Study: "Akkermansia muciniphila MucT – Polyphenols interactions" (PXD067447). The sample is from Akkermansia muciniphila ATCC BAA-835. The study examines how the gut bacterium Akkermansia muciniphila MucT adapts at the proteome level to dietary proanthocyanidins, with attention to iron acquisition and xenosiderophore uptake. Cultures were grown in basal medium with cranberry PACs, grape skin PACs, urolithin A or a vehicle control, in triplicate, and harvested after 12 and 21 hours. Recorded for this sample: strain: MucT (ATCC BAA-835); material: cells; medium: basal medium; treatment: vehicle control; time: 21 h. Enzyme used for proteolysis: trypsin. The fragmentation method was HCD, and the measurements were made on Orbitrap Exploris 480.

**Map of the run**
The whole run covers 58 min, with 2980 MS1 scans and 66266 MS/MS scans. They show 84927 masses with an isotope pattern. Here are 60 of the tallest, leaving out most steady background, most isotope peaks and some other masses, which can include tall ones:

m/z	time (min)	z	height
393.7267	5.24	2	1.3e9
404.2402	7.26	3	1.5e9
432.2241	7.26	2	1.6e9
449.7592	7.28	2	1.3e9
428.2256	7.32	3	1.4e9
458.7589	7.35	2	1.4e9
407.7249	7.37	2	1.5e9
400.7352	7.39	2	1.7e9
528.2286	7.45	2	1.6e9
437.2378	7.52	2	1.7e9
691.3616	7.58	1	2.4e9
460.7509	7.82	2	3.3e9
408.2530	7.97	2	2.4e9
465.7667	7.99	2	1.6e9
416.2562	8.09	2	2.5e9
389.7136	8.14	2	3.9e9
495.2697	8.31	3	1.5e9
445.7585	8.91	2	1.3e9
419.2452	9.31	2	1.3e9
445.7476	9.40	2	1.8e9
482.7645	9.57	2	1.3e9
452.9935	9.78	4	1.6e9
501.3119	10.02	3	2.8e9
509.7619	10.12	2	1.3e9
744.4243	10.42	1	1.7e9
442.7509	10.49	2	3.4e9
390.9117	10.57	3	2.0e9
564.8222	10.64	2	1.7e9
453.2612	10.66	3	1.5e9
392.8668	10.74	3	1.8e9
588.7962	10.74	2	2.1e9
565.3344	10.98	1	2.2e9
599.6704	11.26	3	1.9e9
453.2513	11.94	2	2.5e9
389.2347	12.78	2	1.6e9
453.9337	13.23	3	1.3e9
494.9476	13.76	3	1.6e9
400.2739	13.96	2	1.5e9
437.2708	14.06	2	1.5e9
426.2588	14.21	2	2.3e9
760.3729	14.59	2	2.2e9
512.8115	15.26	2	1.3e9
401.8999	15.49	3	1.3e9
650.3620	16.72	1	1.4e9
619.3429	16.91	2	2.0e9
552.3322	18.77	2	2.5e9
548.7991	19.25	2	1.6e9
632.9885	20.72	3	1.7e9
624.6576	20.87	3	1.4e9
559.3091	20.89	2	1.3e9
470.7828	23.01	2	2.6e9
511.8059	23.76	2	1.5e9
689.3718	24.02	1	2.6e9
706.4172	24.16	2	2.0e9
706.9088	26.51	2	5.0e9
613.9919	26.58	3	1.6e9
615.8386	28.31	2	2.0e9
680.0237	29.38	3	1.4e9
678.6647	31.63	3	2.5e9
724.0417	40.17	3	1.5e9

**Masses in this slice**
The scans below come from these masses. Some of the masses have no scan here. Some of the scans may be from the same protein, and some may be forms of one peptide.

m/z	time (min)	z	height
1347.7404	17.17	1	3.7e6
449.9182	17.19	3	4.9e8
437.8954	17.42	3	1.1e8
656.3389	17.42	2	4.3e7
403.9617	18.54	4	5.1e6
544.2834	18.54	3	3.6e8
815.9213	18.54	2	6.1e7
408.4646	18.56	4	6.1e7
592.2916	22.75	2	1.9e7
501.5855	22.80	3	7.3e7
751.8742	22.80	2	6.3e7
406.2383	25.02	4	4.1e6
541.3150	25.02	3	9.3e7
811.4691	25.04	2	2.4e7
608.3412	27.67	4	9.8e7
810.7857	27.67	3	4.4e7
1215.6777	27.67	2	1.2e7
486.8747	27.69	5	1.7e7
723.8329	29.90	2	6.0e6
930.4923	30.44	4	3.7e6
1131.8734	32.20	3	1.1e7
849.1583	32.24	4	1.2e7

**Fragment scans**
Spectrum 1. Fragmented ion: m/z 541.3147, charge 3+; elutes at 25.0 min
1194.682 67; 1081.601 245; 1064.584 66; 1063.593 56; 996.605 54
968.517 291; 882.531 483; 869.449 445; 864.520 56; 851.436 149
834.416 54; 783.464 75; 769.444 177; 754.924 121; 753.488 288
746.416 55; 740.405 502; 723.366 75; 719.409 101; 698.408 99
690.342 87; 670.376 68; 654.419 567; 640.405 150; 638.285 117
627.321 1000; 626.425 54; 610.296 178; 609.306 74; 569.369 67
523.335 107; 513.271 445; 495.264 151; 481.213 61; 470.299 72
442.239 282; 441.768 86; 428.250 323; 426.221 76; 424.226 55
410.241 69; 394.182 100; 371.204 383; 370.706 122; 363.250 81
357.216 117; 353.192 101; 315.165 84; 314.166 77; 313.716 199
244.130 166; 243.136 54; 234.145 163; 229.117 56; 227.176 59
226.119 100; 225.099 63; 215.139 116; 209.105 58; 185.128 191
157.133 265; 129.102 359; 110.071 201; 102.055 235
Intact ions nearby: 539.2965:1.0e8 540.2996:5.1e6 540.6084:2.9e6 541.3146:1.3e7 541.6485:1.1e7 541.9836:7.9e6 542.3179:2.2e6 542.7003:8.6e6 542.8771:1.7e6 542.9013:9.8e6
Marked peaks:
102.055: imm E
110.071: imm H
129.102: y1-18
157.133: a2
185.128: b2
209.105: internal-AH
215.139: internal-EL-28
225.099: internal-HS
227.176: internal-II
229.117: internal-VE
234.145: y2
243.136: internal-EL
244.130: internal-DK
314.166: y6^2
315.165: internal-ADK
353.192: y3-18
357.216: internal-DKI
370.706: y7^2
371.204: y3
394.182: internal-NAAH
410.241: b4-18
424.226: y4-18
426.221: y8-18^2
428.250: b4
441.768: b8^2
442.239: y4
470.299: internal-DKII
495.264: y5-18
609.306: y6-18
610.296: y6-17
626.425: a6
627.321: y6
654.419: b6
719.409: y13^2
740.405: y7
746.416: y14-17^2
753.488: b7
754.924: y14^2
851.436: y8-18
864.520: b8-18
869.449: y8
882.531: b8
968.517: y9
1063.593: y10-18
1081.601: y10
1194.682: y11
Best match: LADKIIVELNAAHSK (confidence 99%)

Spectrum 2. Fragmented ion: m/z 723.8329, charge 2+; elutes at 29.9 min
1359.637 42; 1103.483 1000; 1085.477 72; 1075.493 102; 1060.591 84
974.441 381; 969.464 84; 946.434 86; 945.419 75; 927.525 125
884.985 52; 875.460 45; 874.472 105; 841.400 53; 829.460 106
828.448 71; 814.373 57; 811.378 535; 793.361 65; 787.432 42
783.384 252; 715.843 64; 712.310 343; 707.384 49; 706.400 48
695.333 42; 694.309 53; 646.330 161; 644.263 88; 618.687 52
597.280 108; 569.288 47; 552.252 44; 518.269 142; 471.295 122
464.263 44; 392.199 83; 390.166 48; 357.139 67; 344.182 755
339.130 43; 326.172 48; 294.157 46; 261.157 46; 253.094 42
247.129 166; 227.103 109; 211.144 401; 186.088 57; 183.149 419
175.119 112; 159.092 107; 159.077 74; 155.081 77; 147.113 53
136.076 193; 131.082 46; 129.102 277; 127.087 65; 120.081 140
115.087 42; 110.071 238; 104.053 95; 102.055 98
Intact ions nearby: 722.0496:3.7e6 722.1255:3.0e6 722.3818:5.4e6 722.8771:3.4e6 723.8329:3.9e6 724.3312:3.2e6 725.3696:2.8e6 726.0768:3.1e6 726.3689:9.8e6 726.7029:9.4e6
Marked peaks:
102.055: imm E
104.053: imm M
110.071: imm H
131.082: a2
136.076: imm Y
159.077: b2
183.149: internal-PL-28
211.144: internal-PL
227.103: internal-EP
247.129: y2
253.094: internal-HD
326.172: y3-18
344.182: y3
390.166: internal-YEP
569.288: a6
597.280: b6
712.310: b7
783.384: a8
793.361: b8-18
811.378: b8
974.441: b9
1075.493: a10
1085.477: b10-18
1103.483: b10
1359.637: y12
Best match: SAMGLHDVYEPLD (confidence 99%)

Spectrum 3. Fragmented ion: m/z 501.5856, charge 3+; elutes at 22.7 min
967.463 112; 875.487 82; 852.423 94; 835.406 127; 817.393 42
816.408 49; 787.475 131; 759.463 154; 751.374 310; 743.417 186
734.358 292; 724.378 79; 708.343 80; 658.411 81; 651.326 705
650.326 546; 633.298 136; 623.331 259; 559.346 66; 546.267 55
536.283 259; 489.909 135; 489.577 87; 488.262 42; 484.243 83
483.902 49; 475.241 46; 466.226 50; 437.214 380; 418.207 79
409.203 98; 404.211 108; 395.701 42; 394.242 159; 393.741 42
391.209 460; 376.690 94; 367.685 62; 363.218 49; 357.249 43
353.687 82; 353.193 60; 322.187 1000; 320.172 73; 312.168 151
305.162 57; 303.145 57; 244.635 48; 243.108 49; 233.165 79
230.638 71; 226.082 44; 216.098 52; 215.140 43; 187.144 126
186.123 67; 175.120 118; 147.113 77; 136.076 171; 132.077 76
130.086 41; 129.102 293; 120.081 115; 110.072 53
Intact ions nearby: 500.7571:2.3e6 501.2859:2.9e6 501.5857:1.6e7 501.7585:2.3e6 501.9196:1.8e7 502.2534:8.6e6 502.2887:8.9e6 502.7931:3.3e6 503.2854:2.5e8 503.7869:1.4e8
Marked peaks:
120.081: imm F
136.076: imm Y
175.120: y1
216.098: internal-TN
244.635: b4^2
303.145: b2-17
305.162: y2-17
320.172: b2
322.187: y2
363.218: a3
367.685: b6-18^2
376.690: b6^2
391.209: b3
418.207: b7-18^2
437.214: y3
488.262: b4
536.283: y4
623.331: a5
633.298: y5-17
650.326: y5
651.326: b5
734.358: b6-18
751.374: y6
835.406: b7-18
852.423: y7
967.463: b8
Best match: YRAPYTTNVDFR (confidence 99%)

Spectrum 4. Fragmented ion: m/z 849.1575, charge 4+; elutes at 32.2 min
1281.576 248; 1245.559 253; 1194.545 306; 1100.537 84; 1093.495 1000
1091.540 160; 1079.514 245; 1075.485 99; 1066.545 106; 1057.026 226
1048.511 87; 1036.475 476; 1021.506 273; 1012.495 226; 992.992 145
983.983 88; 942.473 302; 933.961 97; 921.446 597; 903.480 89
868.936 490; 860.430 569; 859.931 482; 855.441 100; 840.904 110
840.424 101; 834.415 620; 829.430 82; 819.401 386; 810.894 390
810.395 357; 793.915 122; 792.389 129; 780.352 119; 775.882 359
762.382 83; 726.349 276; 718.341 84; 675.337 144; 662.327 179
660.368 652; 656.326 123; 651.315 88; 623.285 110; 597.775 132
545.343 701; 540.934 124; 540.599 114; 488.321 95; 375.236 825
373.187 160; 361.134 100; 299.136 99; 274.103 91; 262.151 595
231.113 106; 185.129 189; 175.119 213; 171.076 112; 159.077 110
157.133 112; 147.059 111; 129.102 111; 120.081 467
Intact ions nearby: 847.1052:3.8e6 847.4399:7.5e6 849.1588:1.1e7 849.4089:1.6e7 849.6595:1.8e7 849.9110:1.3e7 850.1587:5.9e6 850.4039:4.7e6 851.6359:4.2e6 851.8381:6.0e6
Marked peaks:
120.081: imm F
157.133: a2
159.077: internal-TG
175.119: y1
185.129: b2
262.151: y2
274.103: internal-TGD
361.134: internal-STGD
373.187: internal-PFQ
375.236: y3
488.321: y4
545.343: y5
597.775: y11^2
651.315: b6
660.368: y6
662.327: b12^2
726.349: b13^2
775.882: b14^2
780.352: b7
810.395: b15-18^2
810.894: b15-17^2
819.401: b15^2
834.415: y7
859.931: b16-18^2
860.430: b16-17^2
868.936: b16^2
921.446: y8
933.961: b17-17^2
942.473: b17^2
983.983: b18-18^2
992.992: b18^2
1012.495: b19-18^2
1021.506: b19^2
1036.475: y9
1048.511: b20-17^2
1057.026: b20^2
1075.485: y10-18
1079.514: b10
1091.540: b21-18^2
1093.495: y10
1100.537: b21^2
1194.545: y11
1281.576: y12
Best match: IAEAEHEKGNPFQVSVFTGASTGDSC[+71.0371]DGILSR (confidence 90%)

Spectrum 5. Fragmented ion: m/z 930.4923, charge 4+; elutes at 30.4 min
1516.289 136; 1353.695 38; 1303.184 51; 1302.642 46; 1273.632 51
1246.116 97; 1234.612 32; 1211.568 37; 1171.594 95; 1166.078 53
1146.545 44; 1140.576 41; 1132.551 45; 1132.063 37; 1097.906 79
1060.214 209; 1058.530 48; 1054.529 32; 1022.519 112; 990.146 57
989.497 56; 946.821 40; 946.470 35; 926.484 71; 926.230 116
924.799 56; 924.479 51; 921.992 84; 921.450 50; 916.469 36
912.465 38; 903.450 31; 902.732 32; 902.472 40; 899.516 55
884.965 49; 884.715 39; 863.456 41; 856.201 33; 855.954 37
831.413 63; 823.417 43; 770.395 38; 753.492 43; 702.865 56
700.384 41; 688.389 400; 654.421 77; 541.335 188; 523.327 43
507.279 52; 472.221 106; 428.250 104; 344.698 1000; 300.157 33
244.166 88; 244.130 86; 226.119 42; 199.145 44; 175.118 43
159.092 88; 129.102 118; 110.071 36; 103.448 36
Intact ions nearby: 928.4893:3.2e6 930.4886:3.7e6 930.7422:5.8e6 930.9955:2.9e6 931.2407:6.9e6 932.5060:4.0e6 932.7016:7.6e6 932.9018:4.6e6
Relative to scan 1, the neutral mass is about 2097.02 Da heavier. Shared peaks include that scan's b4, b6 and b7.
Marked peaks:
110.071: imm H
175.118: y1
244.130: internal-DK
300.157: b3
344.698: y5^2
428.250: b4
507.279: y8^2
523.327: b5-18
541.335: b5
654.421: b6
688.389: y5
702.865: y11^2
753.492: b7
823.417: y21^3
926.230: parent-17^4
926.484: parent-17^4 isotope
946.470: y25^3
989.497: y26^3
1022.519: y27^3
1058.530: y18^2
1060.214: y28^3
1097.906: y29^3
1166.078: y20^2
1234.612: y21^2
1353.695: b25^2
1516.289: b28^2
Best match: LADKIIVELNAAHSKSAMGLHDVYEPLDPPYRR (confidence 90%)

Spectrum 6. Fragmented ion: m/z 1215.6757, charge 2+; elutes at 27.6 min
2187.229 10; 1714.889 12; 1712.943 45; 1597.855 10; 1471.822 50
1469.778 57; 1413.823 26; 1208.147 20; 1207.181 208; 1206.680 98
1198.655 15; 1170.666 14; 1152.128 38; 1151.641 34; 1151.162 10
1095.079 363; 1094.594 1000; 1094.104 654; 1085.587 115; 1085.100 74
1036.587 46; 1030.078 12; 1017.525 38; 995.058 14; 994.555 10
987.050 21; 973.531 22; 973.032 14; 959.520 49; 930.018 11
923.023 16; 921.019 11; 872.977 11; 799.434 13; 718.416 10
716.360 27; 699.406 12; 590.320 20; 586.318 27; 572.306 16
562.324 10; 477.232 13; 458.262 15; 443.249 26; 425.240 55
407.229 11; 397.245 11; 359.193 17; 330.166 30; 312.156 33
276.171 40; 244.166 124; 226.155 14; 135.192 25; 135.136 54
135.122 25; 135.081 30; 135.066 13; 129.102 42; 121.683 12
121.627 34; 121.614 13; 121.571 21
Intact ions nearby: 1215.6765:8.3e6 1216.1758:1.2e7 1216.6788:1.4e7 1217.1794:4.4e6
Marked peaks:
129.102: y1-18
226.155: y2-18
244.166: y2
276.171: internal-FK
312.156: b3-18
330.166: b3
359.193: y3
425.240: b4-18
443.249: b4
458.262: y4
562.324: a5
572.306: b5-18
586.318: y5
590.320: b5
699.406: y6
716.360: internal-PYIQVD
718.416: b6
799.434: y14-18^2
921.019: y16^2
923.023: b16^2
959.520: y8
987.050: b17^2
994.555: y17^2
995.058: y17^2 isotope
1017.525: b9
1036.587: b18^2
1085.100: b19-18^2
1085.587: b19-17^2
1094.104: b19^2
1151.162: y20^2
1206.680: parent-18^2
1207.181: parent-18^2 isotope
1413.823: y12
1471.822: b13
1597.855: y14-18
1712.943: y15
Best match: EISIFKPSDRIGKPYIQVDPK (confidence 99%)

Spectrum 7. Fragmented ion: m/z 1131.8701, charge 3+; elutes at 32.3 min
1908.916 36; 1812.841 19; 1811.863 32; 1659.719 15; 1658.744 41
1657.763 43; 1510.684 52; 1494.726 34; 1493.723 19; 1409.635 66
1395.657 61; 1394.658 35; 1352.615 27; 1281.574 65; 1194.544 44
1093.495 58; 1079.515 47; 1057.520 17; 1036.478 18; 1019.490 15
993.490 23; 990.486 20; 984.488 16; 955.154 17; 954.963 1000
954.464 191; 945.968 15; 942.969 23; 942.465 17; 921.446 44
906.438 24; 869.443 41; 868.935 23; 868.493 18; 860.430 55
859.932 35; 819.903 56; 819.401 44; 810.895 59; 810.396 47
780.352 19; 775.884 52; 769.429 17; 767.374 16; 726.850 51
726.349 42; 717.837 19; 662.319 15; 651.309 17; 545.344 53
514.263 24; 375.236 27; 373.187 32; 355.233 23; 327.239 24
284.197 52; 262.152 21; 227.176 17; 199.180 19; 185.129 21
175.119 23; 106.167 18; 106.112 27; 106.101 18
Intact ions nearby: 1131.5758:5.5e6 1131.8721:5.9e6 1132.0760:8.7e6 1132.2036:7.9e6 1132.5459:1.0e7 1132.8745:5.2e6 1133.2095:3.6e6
The same neutral mass as scan 4, in a different charge state and at about the same time. Shared peaks include scan 4's y2, y3, y5, y8, y9, y10, y11 and y12.
Marked peaks:
175.119: y1
185.129: b2
262.152: y2
284.197: internal-GIL
373.187: internal-PFQ
375.236: y3
545.344: y5
651.309: b6
662.319: b12^2
717.837: b13-17^2
726.349: b13^2
726.850: b13^2 isotope
767.374: b14-17^2
775.884: b14^2
780.352: b7
810.396: b15-18^2
810.895: b15-17^2
819.401: b15^2
819.903: b15^2 isotope
859.932: b16-18^2
860.430: b16-18^2 isotope
868.935: b16^2
869.443: b16^2 isotope
921.446: y8
942.465: b17^2
942.969: b17^2 isotope
984.488: b18-17^2
1036.478: y9
1079.515: b10
1093.495: y10
1194.544: y11
1281.574: y12
1352.615: y13
1409.635: y14
1510.684: y15
1657.763: y16
Best match: IAEAEHEKGNPFQVSVFTGASTGDSC[+71.0371]DGILSR (confidence 70%)

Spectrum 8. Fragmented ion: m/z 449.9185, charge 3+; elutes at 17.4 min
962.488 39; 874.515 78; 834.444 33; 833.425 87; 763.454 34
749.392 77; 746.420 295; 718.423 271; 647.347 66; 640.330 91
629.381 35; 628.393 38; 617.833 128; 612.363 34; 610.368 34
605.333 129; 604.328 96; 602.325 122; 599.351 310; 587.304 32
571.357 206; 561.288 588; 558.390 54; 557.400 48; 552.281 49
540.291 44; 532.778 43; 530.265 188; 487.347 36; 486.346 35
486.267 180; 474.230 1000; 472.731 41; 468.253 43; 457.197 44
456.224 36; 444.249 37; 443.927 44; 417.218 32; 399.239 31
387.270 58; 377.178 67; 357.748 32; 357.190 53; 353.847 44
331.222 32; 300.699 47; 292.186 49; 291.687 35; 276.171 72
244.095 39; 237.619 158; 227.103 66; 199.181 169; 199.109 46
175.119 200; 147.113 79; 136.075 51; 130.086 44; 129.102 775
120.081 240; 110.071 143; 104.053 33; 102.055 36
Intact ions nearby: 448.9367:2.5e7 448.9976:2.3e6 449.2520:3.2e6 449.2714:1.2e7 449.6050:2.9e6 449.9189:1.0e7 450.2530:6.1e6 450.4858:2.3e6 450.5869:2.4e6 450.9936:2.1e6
Marked peaks:
102.055: imm E
120.081: imm F
175.119: y1
237.619: y4^2
377.178: y3
399.239: b3
456.224: y4-18
468.253: b4-18
474.230: y4
486.267: b4
571.357: a5
599.351: b5
602.325: y5
718.423: a6
746.420: b6
749.392: y6
874.515: b7
Best match: REISIFKPSDR (confidence 99%)

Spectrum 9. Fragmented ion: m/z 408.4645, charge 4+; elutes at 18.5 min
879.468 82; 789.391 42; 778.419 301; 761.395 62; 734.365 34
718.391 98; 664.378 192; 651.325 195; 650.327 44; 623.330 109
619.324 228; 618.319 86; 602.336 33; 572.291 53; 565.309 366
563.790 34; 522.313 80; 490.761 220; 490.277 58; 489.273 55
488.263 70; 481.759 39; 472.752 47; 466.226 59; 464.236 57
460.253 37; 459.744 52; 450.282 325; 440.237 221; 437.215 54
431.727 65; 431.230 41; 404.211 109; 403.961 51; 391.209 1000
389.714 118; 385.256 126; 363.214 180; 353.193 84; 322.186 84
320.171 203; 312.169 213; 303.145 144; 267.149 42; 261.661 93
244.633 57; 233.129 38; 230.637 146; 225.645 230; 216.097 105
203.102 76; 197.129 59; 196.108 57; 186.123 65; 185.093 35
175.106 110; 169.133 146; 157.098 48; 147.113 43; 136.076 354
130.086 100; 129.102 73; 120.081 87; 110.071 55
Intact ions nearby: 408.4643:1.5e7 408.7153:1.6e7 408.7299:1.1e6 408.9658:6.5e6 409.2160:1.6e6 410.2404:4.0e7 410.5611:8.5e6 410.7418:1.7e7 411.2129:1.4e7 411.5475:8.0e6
Compared with scan 3, the neutral mass is about 128.09 Da heavier. Shared peaks include scan 3's b2, b3, b4, b4^2 and b5. Moved by the same mass: scan 3's y2 to 450.282 (y3 here), y3 to 565.309 (y4 here), y4 to 664.378 (y5 here), y5 to 778.419 (y6 here), y6 to 879.468 (y7 here).
Marked peaks:
120.081: imm F
129.102: y1-18
130.086: y1-17
136.076: imm Y
147.113: y1
175.106: internal-TT-28
185.093: internal-TT-18
196.108: b3^2
203.102: internal-TT
216.097: internal-TN
225.645: y3^2
244.633: b4^2
303.145: b2-17
320.171: b2
363.214: a3
389.714: y6^2
391.209: b3
403.961: parent-18^4
404.211: parent-17^4
431.230: y7-18^2
431.727: y7-17^2
440.237: y7^2
450.282: y3
481.759: y8-18^2
488.263: b4
490.761: y8^2
565.309: y4
572.291: y9^2
623.330: a5
651.325: b5
664.378: y5
734.365: b6-18
761.395: y6-17
778.419: y6
879.468: y7
Best match: YRAPYTTNVDFRK (confidence 99%)

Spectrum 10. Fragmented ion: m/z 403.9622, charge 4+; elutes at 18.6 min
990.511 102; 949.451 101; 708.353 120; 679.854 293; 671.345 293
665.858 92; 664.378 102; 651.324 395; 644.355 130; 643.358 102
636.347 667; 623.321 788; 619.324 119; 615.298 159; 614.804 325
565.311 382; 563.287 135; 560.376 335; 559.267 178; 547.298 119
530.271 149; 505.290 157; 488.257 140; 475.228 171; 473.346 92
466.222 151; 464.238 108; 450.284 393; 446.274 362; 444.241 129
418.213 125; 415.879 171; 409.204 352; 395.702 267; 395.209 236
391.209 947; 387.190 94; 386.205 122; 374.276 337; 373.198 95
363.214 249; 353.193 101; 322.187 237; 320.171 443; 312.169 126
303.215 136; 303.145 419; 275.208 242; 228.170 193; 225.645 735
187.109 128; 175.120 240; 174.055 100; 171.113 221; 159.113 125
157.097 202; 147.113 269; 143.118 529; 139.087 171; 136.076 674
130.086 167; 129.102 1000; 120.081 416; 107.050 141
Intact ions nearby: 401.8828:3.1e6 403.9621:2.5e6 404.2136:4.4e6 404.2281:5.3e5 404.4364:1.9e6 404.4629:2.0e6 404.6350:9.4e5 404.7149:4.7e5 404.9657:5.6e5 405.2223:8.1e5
Marked peaks:
120.081: imm F
129.102: y1-18
130.086: y1-17
136.076: imm Y
147.113: y1
225.645: y3^2
303.145: b2-17
303.215: y2
320.171: b2
363.214: a3
373.198: b3-18
391.209: b3
409.204: b7-18^2
418.213: b7^2
450.284: y3
466.222: b8-18^2
475.228: b8^2
488.257: b4
547.298: y4-18
563.287: y9^2
565.311: y4
651.324: b5
664.378: y5
949.451: b8
Best match: YRAPYT[-18.0106]TNVDFRK (confidence 45%); else YRAPYTT[-18.0106]NVDFRK (confidence 40%)
The doubt is over which residue is modified.

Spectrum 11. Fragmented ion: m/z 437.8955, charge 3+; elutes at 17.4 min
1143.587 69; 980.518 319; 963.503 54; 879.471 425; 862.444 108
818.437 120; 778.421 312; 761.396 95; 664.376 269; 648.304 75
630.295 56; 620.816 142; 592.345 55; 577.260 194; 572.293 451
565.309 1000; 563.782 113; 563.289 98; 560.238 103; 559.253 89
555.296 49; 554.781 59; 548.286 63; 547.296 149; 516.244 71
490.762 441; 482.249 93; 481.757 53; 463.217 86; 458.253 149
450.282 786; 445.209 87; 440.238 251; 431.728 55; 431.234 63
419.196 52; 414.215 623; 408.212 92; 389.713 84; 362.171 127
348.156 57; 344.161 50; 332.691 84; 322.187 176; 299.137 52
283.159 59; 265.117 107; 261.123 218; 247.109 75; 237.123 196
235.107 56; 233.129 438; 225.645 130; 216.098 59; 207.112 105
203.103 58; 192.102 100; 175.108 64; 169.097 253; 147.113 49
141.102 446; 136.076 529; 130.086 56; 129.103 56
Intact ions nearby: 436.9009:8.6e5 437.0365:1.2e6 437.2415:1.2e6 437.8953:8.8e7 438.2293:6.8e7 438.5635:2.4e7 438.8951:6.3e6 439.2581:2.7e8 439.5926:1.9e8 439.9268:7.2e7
Relative to scan 9, the neutral mass is about 319.16 Da lighter. Recurring here: that scan's y4, y5, y6, y6^2, y7, y7^2, y8^2 and y9^2. Shifted by that mass: that scan's b4 to 169.097 (b2 here).
Marked peaks:
129.103: y1-18
130.086: y1-17
136.076: imm Y
141.102: a2
147.113: y1
169.097: b2
175.108: internal-TT-28
203.103: internal-TT
216.098: internal-TN
225.645: y3^2
233.129: internal-PY-28
237.123: internal-YT-28
247.109: internal-YT-18
261.123: internal-PY
265.117: internal-YT
283.159: y4^2
332.691: y5^2
344.161: internal-PYT-18
362.171: internal-PYT
389.713: y6^2
414.215: y10^3
431.234: y7-18^2
431.728: y7-17^2
440.238: y7^2
450.282: y3
463.217: internal-PYTT
481.757: y8-18^2
482.249: y8-17^2
490.762: y8^2
516.244: b5-18
547.296: y4-18
548.286: y4-17
563.289: y9-18^2
563.782: y9-17^2
565.309: y4
572.293: y9^2
577.260: internal-PYTTN
620.816: y10^2
630.295: b6-18
648.304: b6
664.376: y5
761.396: y6-17
778.421: y6
862.444: y7-17
879.471: y7
980.518: y8
1143.587: y9
Best match: APYTTNVDFRK (confidence 99%)

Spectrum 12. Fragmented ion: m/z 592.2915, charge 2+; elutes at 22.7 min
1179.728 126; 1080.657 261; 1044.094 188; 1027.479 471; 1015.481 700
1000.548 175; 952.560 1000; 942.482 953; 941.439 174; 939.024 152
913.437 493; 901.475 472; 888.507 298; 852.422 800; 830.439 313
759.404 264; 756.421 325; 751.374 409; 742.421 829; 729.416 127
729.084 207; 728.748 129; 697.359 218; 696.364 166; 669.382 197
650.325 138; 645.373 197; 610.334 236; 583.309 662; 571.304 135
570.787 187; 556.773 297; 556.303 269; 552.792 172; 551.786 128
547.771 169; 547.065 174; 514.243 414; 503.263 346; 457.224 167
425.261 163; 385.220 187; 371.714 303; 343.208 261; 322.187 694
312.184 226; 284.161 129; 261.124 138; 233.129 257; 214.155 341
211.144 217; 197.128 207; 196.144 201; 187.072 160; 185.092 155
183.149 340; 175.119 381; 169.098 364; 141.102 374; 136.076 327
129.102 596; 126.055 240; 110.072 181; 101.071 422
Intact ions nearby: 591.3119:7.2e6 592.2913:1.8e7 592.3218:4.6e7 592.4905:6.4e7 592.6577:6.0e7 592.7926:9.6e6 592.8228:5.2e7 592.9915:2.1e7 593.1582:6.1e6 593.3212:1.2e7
Relative to scan 11, the neutral mass is about 128.10 Da lighter. The peaks in common include that scan's b2. Shifted by that mass: scan 11's y3 to 322.187 (y2 here), y6 to 650.325 (y5 here), y7 to 751.374 (y6 here), y8 to 852.422 (y7 here), y9 to 1015.481 (y8 here).
Marked peaks:
136.076: imm Y
141.102: a2
169.098: b2
175.119: y1
322.187: y2
547.771: y9-18^2
556.773: y9^2
650.325: y5
751.374: y6
852.422: y7
1015.481: y8
Best match: APYTTNVDFR (confidence 99%)
Another precursor seems to contribute: SPVAAAEDVVAR/2 at m/z 592.82, with b2 185.092, b3 284.161, y7 759.404, y8 830.439, y9 901.475, y10 1000.548

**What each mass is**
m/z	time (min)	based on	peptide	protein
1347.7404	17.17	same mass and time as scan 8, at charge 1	REISIFKPSDR	Succinate CoA transferase (B2UMA1)
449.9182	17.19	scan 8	REISIFKPSDR	Succinate CoA transferase (B2UMA1)
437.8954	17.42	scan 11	APYTTNVDFRK	Succinate CoA transferase (B2UMA1)
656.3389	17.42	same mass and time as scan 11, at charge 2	APYTTNVDFRK	Succinate CoA transferase (B2UMA1)
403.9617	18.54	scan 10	YRAPYT[-18.0106]TNVDFRK (site uncertain)	Succinate CoA transferase (B2UMA1)
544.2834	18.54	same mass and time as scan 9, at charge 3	YRAPYTTNVDFRK	Succinate CoA transferase (B2UMA1)
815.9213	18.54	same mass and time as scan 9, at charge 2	YRAPYTTNVDFRK	Succinate CoA transferase (B2UMA1)
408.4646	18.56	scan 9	YRAPYTTNVDFRK	Succinate CoA transferase (B2UMA1)
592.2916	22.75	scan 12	APYTTNVDFR	Succinate CoA transferase (B2UMA1)
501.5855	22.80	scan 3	YRAPYTTNVDFR	Succinate CoA transferase (B2UMA1)
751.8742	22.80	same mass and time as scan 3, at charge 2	YRAPYTTNVDFR	Succinate CoA transferase (B2UMA1)
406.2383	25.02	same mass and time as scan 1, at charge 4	LADKIIVELNAAHSK	Succinate CoA transferase (B2UMA1)
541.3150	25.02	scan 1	LADKIIVELNAAHSK	Succinate CoA transferase (B2UMA1)
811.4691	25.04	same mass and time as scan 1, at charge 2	LADKIIVELNAAHSK	Succinate CoA transferase (B2UMA1)
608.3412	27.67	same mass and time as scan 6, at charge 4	EISIFKPSDRIGKPYIQVDPK	Succinate CoA transferase (B2UMA1)
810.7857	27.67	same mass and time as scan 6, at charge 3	EISIFKPSDRIGKPYIQVDPK	Succinate CoA transferase (B2UMA1)
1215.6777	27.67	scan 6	EISIFKPSDRIGKPYIQVDPK	Succinate CoA transferase (B2UMA1)
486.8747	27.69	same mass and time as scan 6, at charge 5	EISIFKPSDRIGKPYIQVDPK	Succinate CoA transferase (B2UMA1)
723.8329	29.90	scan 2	SAMGLHDVYEPLD	Succinate CoA transferase (B2UMA1)
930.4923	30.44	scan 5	LADKIIVELNAAHSKSAMGLHDVYEPLDPPYRR	Succinate CoA transferase (B2UMA1)
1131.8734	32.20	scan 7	IAEAEHEKGNPFQVSVFTGASTGDSC[+71.0371]DGILSR (uncertain)	Succinate CoA transferase (B2UMA1), if the peptide is right
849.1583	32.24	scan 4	IAEAEHEKGNPFQVSVFTGASTGDSC[+71.0371]DGILSR	Succinate CoA transferase (B2UMA1)

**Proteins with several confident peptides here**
- Scans 1, 2, 3, 4, 5, 6, 8, 9, 10, 11 and 12: 10 peptides of Succinate CoA transferase (Amuc_0206, B2UMA1). These scans cover residues 42-73, 79-91 and 151-204 of its 498 residues. Scan 7 may belong here too.